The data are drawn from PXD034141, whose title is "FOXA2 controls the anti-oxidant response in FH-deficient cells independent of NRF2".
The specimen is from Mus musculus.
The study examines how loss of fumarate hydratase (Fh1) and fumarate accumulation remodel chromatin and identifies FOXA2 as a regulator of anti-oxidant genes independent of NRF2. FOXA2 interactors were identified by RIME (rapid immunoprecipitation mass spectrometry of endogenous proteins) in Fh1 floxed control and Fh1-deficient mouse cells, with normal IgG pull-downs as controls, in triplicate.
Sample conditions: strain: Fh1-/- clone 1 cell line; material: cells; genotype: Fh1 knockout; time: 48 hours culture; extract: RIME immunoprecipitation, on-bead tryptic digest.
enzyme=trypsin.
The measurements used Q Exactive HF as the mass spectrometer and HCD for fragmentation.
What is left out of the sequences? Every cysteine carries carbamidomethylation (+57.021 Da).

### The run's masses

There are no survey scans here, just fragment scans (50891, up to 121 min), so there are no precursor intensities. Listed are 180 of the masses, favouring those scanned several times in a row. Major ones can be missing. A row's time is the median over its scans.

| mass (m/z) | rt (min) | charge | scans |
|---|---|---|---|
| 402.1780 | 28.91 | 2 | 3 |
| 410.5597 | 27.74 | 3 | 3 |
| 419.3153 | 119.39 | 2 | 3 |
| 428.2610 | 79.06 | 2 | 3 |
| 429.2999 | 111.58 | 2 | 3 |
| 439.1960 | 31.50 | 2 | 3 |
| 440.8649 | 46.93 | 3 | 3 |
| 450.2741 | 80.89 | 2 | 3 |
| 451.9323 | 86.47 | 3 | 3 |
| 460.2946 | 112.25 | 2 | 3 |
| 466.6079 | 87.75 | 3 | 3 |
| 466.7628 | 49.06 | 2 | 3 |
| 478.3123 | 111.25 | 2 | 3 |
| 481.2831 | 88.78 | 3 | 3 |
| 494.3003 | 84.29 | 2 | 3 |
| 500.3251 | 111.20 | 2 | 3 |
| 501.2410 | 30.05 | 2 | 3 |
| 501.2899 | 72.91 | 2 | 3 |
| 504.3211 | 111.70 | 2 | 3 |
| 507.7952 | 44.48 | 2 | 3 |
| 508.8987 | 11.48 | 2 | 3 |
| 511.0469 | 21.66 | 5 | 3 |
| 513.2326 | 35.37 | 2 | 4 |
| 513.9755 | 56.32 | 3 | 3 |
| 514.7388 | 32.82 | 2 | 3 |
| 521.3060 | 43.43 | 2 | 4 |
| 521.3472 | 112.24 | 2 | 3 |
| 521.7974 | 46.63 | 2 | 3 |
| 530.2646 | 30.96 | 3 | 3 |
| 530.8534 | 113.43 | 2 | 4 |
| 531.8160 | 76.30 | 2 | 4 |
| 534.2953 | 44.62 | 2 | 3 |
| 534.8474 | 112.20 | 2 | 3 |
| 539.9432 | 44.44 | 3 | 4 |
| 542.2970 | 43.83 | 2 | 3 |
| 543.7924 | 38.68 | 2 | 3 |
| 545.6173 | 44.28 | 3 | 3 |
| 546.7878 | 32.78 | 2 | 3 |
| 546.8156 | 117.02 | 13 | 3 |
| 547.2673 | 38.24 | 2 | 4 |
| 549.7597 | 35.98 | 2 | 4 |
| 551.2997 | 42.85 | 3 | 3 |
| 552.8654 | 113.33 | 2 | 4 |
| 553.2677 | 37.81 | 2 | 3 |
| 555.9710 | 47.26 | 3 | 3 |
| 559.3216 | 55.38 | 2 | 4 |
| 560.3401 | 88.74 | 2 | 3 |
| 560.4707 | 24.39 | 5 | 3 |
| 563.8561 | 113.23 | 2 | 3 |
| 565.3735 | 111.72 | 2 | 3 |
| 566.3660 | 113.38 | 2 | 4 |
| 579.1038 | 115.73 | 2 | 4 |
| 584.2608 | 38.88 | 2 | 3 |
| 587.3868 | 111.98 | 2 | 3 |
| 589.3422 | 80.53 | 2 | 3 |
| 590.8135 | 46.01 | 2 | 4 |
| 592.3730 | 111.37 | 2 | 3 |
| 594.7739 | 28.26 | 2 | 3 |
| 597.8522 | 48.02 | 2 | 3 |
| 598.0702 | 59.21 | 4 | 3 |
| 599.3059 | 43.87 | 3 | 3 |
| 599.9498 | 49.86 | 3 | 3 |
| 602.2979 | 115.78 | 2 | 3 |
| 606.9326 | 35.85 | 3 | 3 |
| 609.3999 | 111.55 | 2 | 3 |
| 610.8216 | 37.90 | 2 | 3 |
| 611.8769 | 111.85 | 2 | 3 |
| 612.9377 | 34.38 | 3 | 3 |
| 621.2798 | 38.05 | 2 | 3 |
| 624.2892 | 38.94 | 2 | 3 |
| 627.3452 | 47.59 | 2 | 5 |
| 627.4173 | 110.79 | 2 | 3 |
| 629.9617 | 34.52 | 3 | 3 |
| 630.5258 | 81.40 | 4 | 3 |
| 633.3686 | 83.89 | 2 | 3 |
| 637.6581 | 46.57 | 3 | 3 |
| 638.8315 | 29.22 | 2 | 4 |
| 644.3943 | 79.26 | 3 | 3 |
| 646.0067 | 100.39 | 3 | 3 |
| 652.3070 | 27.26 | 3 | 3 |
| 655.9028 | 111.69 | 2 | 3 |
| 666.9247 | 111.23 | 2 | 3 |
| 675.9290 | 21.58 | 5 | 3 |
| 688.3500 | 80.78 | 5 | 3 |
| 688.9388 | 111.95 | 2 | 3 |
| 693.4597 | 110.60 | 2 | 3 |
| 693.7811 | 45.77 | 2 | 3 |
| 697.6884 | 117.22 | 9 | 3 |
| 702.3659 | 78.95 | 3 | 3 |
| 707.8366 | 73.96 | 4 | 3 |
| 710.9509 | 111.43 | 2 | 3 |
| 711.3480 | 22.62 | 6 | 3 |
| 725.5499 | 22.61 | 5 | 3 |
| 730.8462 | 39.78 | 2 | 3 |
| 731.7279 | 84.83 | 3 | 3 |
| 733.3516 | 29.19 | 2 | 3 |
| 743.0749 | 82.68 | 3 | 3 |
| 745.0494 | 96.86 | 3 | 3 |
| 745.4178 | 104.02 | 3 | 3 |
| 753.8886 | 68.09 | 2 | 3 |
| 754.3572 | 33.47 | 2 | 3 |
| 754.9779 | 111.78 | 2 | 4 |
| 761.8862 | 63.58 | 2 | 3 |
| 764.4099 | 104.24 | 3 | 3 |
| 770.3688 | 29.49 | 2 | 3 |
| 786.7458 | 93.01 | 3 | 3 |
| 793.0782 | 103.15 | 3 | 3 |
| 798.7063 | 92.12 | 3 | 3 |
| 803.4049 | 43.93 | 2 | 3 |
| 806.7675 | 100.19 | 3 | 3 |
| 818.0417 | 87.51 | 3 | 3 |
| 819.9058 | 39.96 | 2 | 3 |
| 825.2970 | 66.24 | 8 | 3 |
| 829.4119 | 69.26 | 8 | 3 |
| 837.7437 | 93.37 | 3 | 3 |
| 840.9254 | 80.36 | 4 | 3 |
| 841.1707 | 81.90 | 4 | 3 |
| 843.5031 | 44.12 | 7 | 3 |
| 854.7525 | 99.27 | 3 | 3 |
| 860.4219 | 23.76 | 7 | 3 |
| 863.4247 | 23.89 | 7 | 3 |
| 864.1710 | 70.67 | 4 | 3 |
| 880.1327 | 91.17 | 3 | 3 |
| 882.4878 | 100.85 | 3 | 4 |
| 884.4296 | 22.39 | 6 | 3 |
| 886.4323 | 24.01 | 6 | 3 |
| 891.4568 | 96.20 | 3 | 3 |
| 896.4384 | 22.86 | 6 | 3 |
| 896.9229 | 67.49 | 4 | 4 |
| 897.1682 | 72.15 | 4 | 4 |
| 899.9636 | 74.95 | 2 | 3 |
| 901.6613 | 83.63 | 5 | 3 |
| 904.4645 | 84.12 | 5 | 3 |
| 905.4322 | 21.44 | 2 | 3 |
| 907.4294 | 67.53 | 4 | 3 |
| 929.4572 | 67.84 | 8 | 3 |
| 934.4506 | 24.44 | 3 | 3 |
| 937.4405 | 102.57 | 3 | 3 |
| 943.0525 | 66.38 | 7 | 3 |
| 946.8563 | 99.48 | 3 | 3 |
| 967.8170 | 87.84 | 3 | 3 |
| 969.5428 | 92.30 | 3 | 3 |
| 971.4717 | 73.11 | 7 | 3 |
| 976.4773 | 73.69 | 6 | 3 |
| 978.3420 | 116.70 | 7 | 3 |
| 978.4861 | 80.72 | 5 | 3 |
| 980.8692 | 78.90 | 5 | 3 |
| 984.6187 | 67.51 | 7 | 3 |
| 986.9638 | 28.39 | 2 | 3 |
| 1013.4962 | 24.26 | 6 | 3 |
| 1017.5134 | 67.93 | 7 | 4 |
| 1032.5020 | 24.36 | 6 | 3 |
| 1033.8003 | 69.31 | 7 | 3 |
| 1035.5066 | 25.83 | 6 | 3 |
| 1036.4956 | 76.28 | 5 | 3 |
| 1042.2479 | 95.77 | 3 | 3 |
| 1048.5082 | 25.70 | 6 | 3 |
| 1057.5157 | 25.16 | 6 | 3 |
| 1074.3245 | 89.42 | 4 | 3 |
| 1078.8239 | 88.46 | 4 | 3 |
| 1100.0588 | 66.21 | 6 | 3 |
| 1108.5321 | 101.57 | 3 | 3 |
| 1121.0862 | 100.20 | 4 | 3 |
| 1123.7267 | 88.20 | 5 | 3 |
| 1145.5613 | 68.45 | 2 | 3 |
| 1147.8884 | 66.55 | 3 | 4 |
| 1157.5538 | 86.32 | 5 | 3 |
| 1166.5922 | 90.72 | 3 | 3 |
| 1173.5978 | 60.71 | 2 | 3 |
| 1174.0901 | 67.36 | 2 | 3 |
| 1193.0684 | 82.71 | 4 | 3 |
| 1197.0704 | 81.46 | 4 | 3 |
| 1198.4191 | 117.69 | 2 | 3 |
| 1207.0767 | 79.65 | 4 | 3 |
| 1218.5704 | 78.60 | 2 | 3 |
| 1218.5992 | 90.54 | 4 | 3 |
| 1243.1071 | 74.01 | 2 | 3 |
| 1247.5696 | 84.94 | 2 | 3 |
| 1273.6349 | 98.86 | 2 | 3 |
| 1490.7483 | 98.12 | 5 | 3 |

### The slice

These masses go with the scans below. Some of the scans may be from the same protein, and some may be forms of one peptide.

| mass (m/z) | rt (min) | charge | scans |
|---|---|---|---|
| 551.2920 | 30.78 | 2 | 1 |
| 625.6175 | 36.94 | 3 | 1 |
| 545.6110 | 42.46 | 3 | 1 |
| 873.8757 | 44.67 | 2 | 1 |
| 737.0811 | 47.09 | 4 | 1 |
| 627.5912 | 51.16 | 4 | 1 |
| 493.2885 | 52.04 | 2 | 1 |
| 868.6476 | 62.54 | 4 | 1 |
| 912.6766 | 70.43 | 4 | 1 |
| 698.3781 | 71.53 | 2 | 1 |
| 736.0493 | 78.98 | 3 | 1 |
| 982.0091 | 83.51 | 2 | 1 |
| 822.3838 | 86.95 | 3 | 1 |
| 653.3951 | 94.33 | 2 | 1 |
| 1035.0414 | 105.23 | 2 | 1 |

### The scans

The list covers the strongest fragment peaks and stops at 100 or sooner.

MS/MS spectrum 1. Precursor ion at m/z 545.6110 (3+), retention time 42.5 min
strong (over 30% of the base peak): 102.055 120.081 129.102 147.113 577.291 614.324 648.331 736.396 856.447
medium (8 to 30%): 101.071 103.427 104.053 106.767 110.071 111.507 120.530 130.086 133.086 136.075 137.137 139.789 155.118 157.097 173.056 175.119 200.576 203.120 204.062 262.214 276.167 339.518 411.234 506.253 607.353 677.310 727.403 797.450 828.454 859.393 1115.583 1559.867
Peak labels: 102.055 E immonium; 856.447 b7; 614.324 b5; 648.331 y6; 577.291 y5; 175.119 y1; 727.403 b6; 828.454 a7; 104.053 M immonium; 101.071 Q immonium; 506.253 y4; 276.167 y2
Putative IDs: {"RLQSEIEMAATETR": "near certain, 99%"}
From: Periplakin (Ppl, Q9R269)

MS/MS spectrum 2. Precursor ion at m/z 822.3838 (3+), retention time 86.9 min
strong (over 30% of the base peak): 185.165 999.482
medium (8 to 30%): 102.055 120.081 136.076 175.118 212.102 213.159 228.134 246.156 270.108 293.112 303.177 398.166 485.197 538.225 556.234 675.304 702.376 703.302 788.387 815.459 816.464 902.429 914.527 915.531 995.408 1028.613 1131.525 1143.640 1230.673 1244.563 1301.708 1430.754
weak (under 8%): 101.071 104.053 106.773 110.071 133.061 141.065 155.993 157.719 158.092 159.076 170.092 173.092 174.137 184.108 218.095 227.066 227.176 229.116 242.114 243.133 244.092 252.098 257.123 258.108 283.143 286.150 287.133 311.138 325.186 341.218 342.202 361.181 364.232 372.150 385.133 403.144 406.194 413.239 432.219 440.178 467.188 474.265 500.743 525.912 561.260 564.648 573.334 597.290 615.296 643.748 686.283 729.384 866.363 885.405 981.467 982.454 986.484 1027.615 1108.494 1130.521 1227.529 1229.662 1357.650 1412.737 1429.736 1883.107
Peak labels: no ion series assigned
Putative IDs: unknown

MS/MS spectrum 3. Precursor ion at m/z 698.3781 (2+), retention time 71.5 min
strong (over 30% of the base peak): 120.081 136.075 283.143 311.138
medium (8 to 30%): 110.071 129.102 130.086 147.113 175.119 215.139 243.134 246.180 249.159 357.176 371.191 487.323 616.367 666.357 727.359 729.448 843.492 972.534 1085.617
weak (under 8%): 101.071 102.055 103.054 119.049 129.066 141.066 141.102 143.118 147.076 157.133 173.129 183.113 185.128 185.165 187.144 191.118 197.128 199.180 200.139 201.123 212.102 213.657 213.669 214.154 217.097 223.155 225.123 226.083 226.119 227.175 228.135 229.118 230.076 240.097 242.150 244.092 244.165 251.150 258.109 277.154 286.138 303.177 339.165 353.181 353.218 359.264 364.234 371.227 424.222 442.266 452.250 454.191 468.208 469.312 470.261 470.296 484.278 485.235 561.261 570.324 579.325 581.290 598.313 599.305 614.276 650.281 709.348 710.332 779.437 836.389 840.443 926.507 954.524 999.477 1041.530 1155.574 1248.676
Peak labels: 120.081 F immonium; 283.143 a2; 136.075 Y immonium; 311.138 b2; 1085.617 y9; 129.102 y1-H2O; 972.534 y8; 843.492 y7; 147.113 y1; 215.139 int(LE-CO); 243.134 int(LE); 130.086 y1-NH3; 487.323 y4; 616.367 y5; 357.176 int(LEN); 249.159 int(YL-CO); 246.180 y2; 729.448 y6; 371.191 int(LEQ); 101.071 Q immonium; 359.264 y3; 228.135 int(NL); 485.235 int(NLEQ); 102.055 E immonium; 277.154 int(YL); 954.524 y8-H2O; 258.109 int(EQ); 244.092 int(EN); 470.296 y4-NH3; 200.139 int(NL-CO); 339.165 int(LEN-H2O); 240.097 int(EQ-H2O); 242.150 int(QI); 424.222 b3; 470.261 int(LENL); 353.181 int(LEQ-H2O); 469.312 y4-H2O; 225.123 int(LE-H2O); 226.083 int(EN-H2O); 1248.676 y10; 650.281 b5-NH3; 484.278 int(LEQI); 214.154 int(QI-CO)
Putative IDs: {"FYLENLEQIVK": "near certain, 99%"}
From: Nucleolar complex protein 3 homolog (Noc3l, Q8VI84)

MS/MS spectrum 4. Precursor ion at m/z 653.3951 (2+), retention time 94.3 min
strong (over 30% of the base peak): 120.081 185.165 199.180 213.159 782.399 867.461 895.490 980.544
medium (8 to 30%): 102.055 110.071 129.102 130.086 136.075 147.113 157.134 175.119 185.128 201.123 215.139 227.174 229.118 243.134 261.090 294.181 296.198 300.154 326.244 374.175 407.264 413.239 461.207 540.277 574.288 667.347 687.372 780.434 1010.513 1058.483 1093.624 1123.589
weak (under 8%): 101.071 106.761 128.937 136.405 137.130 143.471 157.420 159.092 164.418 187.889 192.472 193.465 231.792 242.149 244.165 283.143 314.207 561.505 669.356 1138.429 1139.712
Peak labels: 185.165 a2; 213.159 b2; 867.461 y7; 120.081 F immonium; 199.180 int(II-CO); 980.544 y8; 129.102 y1-H2O; 201.123 int(IS); 1093.624 y9; 326.244 b3; 227.174 int(II); 147.113 y1; 374.175 int(LME); 243.134 int(EL); 296.198 int(IIS-H2O); 461.207 int(SLME); 215.139 int(EL-CO); 130.086 y1-NH3; 407.264 y3; 780.434 y6; 102.055 E immonium; 667.347 y5; 261.090 int(ME); 294.181 y2; 314.207 int(IIS)
Putative IDs: {"LVIISLMELFK": "near certain, 99%"}
From: Nucleolar complex protein 3 homolog (Noc3l, Q8VI84)
Probably mixed in: LALDIEITTYR [z=2] - 175.119 y1; 185.128 b2; 413.239 b4; 540.277 y4; 782.399 y6; 895.490 y7; 1010.513 y8

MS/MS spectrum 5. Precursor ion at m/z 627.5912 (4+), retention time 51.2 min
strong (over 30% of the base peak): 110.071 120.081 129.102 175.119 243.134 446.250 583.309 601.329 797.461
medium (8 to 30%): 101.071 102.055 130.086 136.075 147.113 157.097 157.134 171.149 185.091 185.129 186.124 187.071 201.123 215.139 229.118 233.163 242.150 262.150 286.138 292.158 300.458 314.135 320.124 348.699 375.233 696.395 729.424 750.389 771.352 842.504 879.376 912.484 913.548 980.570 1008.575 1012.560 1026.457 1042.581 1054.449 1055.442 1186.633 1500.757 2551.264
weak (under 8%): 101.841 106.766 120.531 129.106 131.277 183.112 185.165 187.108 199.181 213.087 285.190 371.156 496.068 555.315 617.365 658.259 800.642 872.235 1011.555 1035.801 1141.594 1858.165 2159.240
Peak labels: 583.309 b5; 601.329 y5; 120.081 F immonium; 110.071 H immonium; 243.134 int(EL); 446.250 b4; 175.119 y1; 215.139 int(EL-CO); 842.504 y7; 729.424 y6; 292.158 b5++; 750.389 y14++; 348.699 b6++; 201.123 int(LS); 102.055 E immonium; 1186.633 y11; 185.091 int(PS); 242.150 int(LAG); 185.129 int(LA); 913.548 y8; 314.135 int(PSE); 375.233 y3; 157.134 int(LA-CO); 1042.581 y9; 696.395 b6; 187.071 int(EG); 1008.575 b10; 262.150 y2; 157.097 int(PS-CO); 555.315 a5; 183.112 int(LS-H2O); 371.156 int(PSEG)
Putative IDs: {"RFAAHLLAGAPSEGSEALKPELSR": "near certain, 99%"}
From: Nucleolar complex protein 3 homolog (Noc3l, Q8VI84)

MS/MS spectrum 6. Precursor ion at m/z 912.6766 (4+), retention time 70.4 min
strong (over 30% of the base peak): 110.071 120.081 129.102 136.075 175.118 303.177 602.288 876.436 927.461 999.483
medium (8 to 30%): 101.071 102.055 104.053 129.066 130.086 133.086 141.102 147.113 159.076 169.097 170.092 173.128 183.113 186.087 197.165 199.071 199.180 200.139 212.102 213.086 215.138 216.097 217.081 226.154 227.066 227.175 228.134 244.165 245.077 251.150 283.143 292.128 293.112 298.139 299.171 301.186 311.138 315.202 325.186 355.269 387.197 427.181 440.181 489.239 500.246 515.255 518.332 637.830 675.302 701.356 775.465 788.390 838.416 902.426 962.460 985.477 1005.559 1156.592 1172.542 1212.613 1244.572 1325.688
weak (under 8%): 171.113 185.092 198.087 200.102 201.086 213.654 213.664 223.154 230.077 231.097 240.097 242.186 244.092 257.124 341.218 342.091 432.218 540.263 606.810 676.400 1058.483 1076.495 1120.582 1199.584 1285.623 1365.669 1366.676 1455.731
Peak labels: 120.081 F immonium; 136.075 Y immonium; 876.436 y16++; 175.118 y1; 110.071 H immonium; 602.288 y5; 1212.613 y11; 101.071 Q immonium; 228.134 int(LGG); 838.416 y7; 701.356 y6; 355.269 b3; 387.197 y3; 102.055 E immonium; 775.465 b7; 985.477 y8; 427.181 int(PAEE); 298.139 int(PAE); 962.460 y18++; 1005.559 b9; 518.332 b4; 1325.688 y12; 515.255 y4; 1120.582 b10; 341.218 int(LGGL); 606.810 y11++; 540.263 int(PAEEL); 242.186 b2; 676.400 b6
Putative IDs: {"KLIYGTVTEDNEDEDGDPAEELGGLFHVSQPDR as its M+2 isotope": "very likely, 90%", "KLIYGTVTEDN[Deamidated]EDEDGDPAEELGGLFHVSQPDR as its M+1 isotope": "long shot, 10%"}
Deamidation and a 13C precursor both add about 1 Da.
From: MKIAA0187 protein (Bms1, Q6ZQH0)

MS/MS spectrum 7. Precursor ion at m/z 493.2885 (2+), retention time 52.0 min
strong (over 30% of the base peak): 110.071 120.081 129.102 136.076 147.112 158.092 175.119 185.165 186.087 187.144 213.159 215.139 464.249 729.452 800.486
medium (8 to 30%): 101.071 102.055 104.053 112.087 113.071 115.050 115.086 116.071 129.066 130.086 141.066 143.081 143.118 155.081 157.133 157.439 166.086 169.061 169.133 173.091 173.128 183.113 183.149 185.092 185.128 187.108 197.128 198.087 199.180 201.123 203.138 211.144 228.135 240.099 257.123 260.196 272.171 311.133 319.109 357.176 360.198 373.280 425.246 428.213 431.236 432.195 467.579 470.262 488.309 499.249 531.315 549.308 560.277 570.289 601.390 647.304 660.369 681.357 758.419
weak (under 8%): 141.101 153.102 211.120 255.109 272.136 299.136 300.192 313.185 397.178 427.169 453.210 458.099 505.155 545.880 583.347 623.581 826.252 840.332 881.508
Peak labels: 158.092 a2; 129.102 y1-H2O; 186.087 b2; 147.112 y1; 800.486 y8; 729.452 y7; 130.086 y1-NH3; 260.196 y2; 357.176 int(GALD); 601.390 y5; 169.061 b2-NH3; 257.123 b3; 240.099 b3-NH3; 488.309 y4; 373.280 y3; 313.185 int(AGAL)
Putative IDs: {"NAAGALDLLK": "near certain, 99%"}
From: Transcription elongation factor A protein 1 (Tcea1, P10711)

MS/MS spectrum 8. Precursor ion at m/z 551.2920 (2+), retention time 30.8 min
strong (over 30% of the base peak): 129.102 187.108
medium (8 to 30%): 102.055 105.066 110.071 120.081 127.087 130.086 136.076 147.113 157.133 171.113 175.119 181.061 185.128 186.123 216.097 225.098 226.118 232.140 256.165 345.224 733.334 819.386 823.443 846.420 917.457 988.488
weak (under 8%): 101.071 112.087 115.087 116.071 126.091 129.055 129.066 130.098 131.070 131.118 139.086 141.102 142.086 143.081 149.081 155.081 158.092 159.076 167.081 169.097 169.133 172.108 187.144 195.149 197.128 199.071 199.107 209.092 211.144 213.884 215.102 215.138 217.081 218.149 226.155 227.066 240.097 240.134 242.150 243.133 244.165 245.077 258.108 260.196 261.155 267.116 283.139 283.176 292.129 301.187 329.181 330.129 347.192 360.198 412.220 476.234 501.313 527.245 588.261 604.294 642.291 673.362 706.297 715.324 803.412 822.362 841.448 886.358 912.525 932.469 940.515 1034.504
Peak labels: 129.102 y1-H2O; 157.133 a2; 185.128 b2; 147.113 y1; 917.457 y8; 130.086 y1-NH3; 102.055 E immonium; 733.334 y6; 256.165 b3; 988.488 y9; 846.420 y7; 101.071 Q immonium; 604.294 y5; 218.149 y2; 715.324 y6-H2O; 347.192 y3; 476.234 y4; 330.129 int(EEA); 329.181 y3-H2O
Putative IDs: {"LAALEQEEAK": "near certain, 99%"}
From: Periplakin (Ppl, Q9R269)

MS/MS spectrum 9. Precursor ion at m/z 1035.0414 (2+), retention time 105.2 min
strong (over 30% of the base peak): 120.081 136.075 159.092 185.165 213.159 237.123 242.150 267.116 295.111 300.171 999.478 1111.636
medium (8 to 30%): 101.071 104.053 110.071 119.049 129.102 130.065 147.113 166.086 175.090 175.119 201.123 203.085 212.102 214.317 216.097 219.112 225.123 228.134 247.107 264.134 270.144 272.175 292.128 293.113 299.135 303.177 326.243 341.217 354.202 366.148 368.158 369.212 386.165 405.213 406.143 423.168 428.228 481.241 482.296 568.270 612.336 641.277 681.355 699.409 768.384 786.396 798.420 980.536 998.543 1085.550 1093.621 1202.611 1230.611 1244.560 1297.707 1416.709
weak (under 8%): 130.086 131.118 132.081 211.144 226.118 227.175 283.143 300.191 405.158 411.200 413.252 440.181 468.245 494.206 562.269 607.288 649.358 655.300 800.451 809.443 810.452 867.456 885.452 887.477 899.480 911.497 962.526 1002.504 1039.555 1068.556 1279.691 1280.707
Peak labels: 159.092 W immonium; 136.075 Y immonium; 213.159 b2; 120.081 F immonium; 185.165 a2; 1111.636 b11; 237.123 y2; 101.071 Q immonium; 326.243 b3; 405.213 int(LQY); 104.053 M immonium; 166.086 y1; 219.112 y2-H2O; 428.228 int(WLQ); 998.543 b10; 423.168 int(QYM); 299.135 int(SPN); 1297.707 b12; 366.148 int(YMA); 980.536 b10-H2O; 482.296 b5-H2O; 612.336 int(PNSSIL); 368.158 y3; 386.165 int(SSPN); 1093.621 b11-H2O; 1280.707 b12-NH3; 413.252 int(ILW); 867.456 b9-H2O; 885.452 b9; 1279.691 b12-H2O; 494.206 int(QYMA); 300.191 int(VLS)
Putative IDs: {"LVLSSPNSSILWLQYMAF": "near certain, 99%"}
From: Protein RRP5 homolog (Pdcd11, Q6NS46)

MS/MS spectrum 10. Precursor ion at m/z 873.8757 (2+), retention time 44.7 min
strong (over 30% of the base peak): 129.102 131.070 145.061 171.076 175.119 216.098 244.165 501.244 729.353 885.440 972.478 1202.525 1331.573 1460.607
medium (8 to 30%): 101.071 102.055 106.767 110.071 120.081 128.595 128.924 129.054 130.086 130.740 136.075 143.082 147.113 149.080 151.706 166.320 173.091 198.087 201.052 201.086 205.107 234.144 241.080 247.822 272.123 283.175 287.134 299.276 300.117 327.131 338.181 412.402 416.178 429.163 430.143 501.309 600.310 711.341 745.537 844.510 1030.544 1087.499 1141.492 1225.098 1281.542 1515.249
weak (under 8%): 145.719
Peak labels: 216.098 b3; 501.244 y3; 145.061 b2; 1331.573 y11; 972.478 y8; 729.353 y5; 1202.525 y10; 175.119 y1; 1460.607 y12; 885.440 y7; 201.086 int(AE); 1087.499 y9; 136.075 Y immonium; 287.134 b4; 600.310 y4; 102.055 E immonium; 143.082 int(AA); 338.181 y2; 327.131 int(YY); 173.091 int(AE-CO); 711.341 y5-H2O; 198.087 b3-H2O; 272.123 int(AAE); 416.178 b5
Putative IDs: {"SGAAEEDDSGVEVYYR": "near certain, 99%"}
From: Protein RRP5 homolog (Pdcd11, Q6NS46)

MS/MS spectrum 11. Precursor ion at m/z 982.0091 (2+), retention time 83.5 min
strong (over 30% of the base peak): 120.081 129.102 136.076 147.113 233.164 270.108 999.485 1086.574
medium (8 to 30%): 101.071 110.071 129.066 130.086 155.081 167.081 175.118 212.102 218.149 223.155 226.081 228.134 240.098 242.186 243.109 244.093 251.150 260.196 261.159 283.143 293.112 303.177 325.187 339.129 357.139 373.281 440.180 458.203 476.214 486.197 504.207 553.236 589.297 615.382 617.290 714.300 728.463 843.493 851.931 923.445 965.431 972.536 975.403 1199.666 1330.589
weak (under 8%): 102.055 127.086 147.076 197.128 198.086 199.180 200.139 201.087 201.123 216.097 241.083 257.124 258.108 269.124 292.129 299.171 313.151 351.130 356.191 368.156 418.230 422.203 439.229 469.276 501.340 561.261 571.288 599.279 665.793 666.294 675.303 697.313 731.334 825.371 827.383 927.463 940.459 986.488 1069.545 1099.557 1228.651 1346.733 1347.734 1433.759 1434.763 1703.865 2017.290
Peak labels: 120.081 F immonium; 270.108 int(PGD); 233.164 a2; 129.102 y1-H2O; 1086.574 y9; 147.113 y1; 357.139 int(PGDS); 101.071 Q immonium; 130.086 y1-NH3; 1199.666 y10; 504.207 int(PGDSF); 972.536 y8; 260.196 y2; 617.290 b6; 589.297 a6; 851.931 y15++; 728.463 y6; 261.159 b2; 843.493 y7; 373.281 y3; 615.382 y5; 242.186 y2-H2O; 1347.734 y11 M+1; 599.279 b6-H2O; 102.055 E immonium; 501.340 y4; 356.191 int(LNQ); 1434.763 y12 M+1; 1433.759 y12; 1069.545 y9-NH3; 469.276 int(LNQL); 1346.733 y11
Putative IDs: {"FLPGDSFLNEDLNQLIK": "near certain, 99%"}
From: Nucleolar complex protein 3 homolog (Noc3l, Q8VI84)

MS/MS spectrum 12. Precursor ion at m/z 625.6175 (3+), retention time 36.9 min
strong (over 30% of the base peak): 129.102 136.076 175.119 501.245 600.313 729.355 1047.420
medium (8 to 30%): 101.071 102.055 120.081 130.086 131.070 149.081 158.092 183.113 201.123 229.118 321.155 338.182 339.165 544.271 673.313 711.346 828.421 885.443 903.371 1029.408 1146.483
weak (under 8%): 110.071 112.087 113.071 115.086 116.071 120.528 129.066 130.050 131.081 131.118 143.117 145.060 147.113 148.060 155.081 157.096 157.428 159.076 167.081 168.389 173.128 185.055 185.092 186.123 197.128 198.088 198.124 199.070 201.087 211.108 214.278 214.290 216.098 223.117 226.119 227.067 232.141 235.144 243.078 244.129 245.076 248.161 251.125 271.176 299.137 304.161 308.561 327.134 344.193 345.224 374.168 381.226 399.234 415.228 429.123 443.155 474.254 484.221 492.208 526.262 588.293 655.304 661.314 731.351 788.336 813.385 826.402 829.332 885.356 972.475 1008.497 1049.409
Compared with scan 10, the neutral mass is about 128.09 Da heavier. Recurring here: scan 10's y1, y2, y3, y4, y5, y7 and y8. Shifted by that mass: that scan's b3 to 344.193 (b4 here), b4 to 415.228 (b5 here), b5 to 544.271 (b6 here).
Peak labels: 729.355 y5; 129.102 int(GV-CO); 600.313 y4; 501.245 y3; 175.119 y1; 1047.420 b11; 136.076 Y immonium; 338.182 y2; 102.055 E immonium; 885.443 y7; 903.371 b9; 544.271 b6; 711.346 y5-H2O; 828.421 y6; 321.155 y2-NH3; 201.123 int(VE-CO); 158.092 y1-NH3; 229.118 int(VE); 673.313 b7; 1029.408 b11-H2O; 1146.483 b12; 101.071 int(GA-CO); 216.098 int(SGA); 972.475 y8; 226.119 int(SGV-H2O); 327.134 int(YY); 788.336 b8; 211.108 int(VE-H2O); 157.096 int(GV); 484.221 y3-NH3; 145.060 int(SG); 415.228 b5; 885.356 b9-H2O; 201.087 int(AE); 112.087 R-NH3 immonium; 198.124 b2-H2O; 198.088 int(SGA-H2O); 526.262 b6-H2O; 245.076 int(ED); 299.137 int(YY-CO); 344.193 b4; 227.067 int(ED-H2O); 655.304 b7-H2O; 129.066 int(GA); 244.129 int(SGV); 251.125 y3++
Putative IDs: {"KSGAAEEDDSGVEVYYR": "near certain, 99%"}
From: Protein RRP5 homolog (Pdcd11, Q6NS46)

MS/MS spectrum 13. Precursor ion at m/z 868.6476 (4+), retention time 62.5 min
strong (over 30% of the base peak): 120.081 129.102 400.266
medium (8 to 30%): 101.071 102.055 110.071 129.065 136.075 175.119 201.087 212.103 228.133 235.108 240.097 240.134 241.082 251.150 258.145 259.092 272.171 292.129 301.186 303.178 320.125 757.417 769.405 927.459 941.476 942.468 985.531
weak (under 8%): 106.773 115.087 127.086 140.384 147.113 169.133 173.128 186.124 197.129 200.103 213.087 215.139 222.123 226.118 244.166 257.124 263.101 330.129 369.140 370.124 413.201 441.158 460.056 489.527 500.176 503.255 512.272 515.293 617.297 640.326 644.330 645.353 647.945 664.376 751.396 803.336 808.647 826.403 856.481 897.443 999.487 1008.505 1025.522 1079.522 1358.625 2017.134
Peak labels: 129.102 y1-H2O; 400.266 y3; 101.071 Q immonium; 240.134 b2-H2O; 102.055 a1; 757.417 y6; 258.145 b2; 769.405 b7; 985.531 y8; 147.113 y1; 330.129 int(EEA); 413.201 int(PVTD); 1025.522 b9; 644.330 y5; 856.481 y7; 1358.625 y11; 1008.505 b9-NH3; 751.396 b7-H2O; 512.272 int(PVTDV); 640.326 int(PVTDVQ); 515.293 y4
Putative IDs: {"EKPVTDVQQEEEAEEELEDEEEVIEDPRK as its M+1 isotope": "very likely, 85%"}
From: Nucleolar complex protein 3 homolog (Noc3l, Q8VI84)

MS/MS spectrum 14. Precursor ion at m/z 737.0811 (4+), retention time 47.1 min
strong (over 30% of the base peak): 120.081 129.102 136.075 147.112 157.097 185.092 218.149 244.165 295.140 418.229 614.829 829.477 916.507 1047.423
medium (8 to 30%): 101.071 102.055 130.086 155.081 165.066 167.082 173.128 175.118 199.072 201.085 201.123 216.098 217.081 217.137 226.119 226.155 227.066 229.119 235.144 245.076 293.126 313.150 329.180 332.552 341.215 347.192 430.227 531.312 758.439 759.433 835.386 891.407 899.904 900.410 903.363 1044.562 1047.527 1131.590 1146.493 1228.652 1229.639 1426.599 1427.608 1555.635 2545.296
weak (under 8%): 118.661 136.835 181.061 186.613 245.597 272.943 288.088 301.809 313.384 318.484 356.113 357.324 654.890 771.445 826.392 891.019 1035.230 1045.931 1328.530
Peak labels: 129.102 y1-H2O; 244.165 y2; 1047.423 b11; 136.075 Y immonium; 147.112 y1; 900.410 y15++ M+1; 102.055 E immonium; 835.386 y14++; 130.086 y1-NH3; 226.155 y2-H2O; 903.363 b9; 899.904 y15++; 430.227 y4; 216.098 int(SGA); 891.407 y15-NH3++; 1146.493 b12; 826.392 y14-H2O++
Putative IDs: {"KSGAAEEDDSGVEVYYREGEDEVGEPK as its M+1 isotope": "very likely, 90%"}
From: Protein RRP5 homolog (Pdcd11, Q6NS46)

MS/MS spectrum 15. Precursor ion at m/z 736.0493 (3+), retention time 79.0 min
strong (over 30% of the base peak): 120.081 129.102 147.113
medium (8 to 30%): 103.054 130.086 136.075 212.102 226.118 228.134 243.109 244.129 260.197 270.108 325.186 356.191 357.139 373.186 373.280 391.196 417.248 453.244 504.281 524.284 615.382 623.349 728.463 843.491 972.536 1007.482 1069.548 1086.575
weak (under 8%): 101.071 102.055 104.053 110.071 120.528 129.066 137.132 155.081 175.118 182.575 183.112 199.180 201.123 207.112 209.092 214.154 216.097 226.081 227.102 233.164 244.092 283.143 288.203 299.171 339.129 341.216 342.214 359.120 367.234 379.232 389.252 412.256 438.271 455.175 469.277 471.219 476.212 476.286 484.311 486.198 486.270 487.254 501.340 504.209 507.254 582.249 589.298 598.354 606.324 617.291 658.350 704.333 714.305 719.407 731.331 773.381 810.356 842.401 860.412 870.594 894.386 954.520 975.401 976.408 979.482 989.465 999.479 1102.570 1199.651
Relative to scan 11, the neutral mass is about 243.12 Da heavier. The peaks in common include that scan's y3, y4, y5, y6, y7, y8, y9 and y10. Shifted by that mass: scan 11's b2 to 504.281 (b4 here), b6 to 860.412 (b8 here).
Peak labels: 120.081 F immonium; 147.113 y1; 129.102 y1-H2O; 504.281 b4; 843.491 y7; 270.108 int(PGD); 1086.575 y9; 130.086 y1-NH3; 260.197 y2; 615.382 y5; 728.463 y6; 1007.482 b9; 972.536 y8; 356.191 int(LNQ); 357.139 int(PGDS); 1069.548 y9-NH3; 243.109 int(NQ); 373.186 b3-H2O; 228.134 int(LN); 373.280 y3; 226.118 b2-H2O; 244.129 b2; 391.196 b3; 860.412 b8; 244.092 int(NE); 617.291 int(PGDSFL); 773.381 b7; 101.071 Q immonium; 731.331 b13-NH3++; 842.401 b8-H2O; 487.254 b4-NH3; 989.465 b9-H2O; 501.340 y4; 476.286 a4; 226.081 int(NE-H2O); 504.209 int(PGDSF); 227.102 b2-NH3; 102.055 E immonium; 1199.651 y10; 954.520 y8-H2O; 598.354 y5-NH3; 155.081 int(PG); 471.219 int(DLNQ); 359.120 int(NED); 469.277 int(LNQL); 484.311 y4-NH3; 216.097 int(NE-CO); 486.270 b4-H2O; 389.252 int(KFL); 658.350 b6; 979.482 a9
Putative IDs: {"DKFLPGDSFLNEDLNQLIK": "near certain, 99%"}
From: Nucleolar complex protein 3 homolog (Noc3l, Q8VI84)

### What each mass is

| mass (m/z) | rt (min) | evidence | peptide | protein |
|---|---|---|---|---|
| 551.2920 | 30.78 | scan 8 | LAALEQEEAK | Ppl |
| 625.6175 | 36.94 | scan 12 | KSGAAEEDDSGVEVYYR | Pdcd11 |
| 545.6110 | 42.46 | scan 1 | RLQSEIEMAATETR | Ppl |
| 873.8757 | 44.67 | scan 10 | SGAAEEDDSGVEVYYR | Pdcd11 |
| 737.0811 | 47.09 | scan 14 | KSGAAEEDDSGVEVYYREGEDEVGEPK as its M+1 isotope | Pdcd11 |
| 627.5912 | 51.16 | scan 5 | RFAAHLLAGAPSEGSEALKPELSR | Noc3l |
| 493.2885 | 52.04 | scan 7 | NAAGALDLLK | Tcea1 |
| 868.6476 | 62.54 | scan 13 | EKPVTDVQQEEEAEEELEDEEEVIEDPRK as its M+1 isotope | Noc3l |
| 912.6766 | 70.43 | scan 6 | KLIYGTVTEDNEDEDGDPAEELGGLFHVSQPDR as its M+2 isotope | Bms1 |
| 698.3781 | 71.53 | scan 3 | FYLENLEQIVK | Noc3l |
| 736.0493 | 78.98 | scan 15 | DKFLPGDSFLNEDLNQLIK | Noc3l |
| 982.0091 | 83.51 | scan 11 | FLPGDSFLNEDLNQLIK | Noc3l |
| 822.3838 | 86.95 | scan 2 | unlabelled | - |
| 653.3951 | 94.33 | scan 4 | LVIISLMELFK | Noc3l |
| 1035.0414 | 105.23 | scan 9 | LVLSSPNSSILWLQYMAF | Pdcd11 |

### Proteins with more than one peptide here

- Scans 1 and 8: 2 peptides of Periplakin (Ppl, Q9R269). These scans cover residues 1426-1435 and 1580-1593 of its 1755 residues.
- Scans 3, 4, 5, 11, 13 and 15: 6 peptides of Nucleolar complex protein 3 homolog (Noc3l, Q8VI84). These scans cover residues 167-195, 256-266, 306-316, 705-728 and 758-776 of its 807 residues.
- Scans 9, 10, 12 and 14: 4 peptides of Protein RRP5 homolog (Pdcd11, Q6NS46). These scans cover residues 1481-1507 and 1602-1619 of its 1862 residues.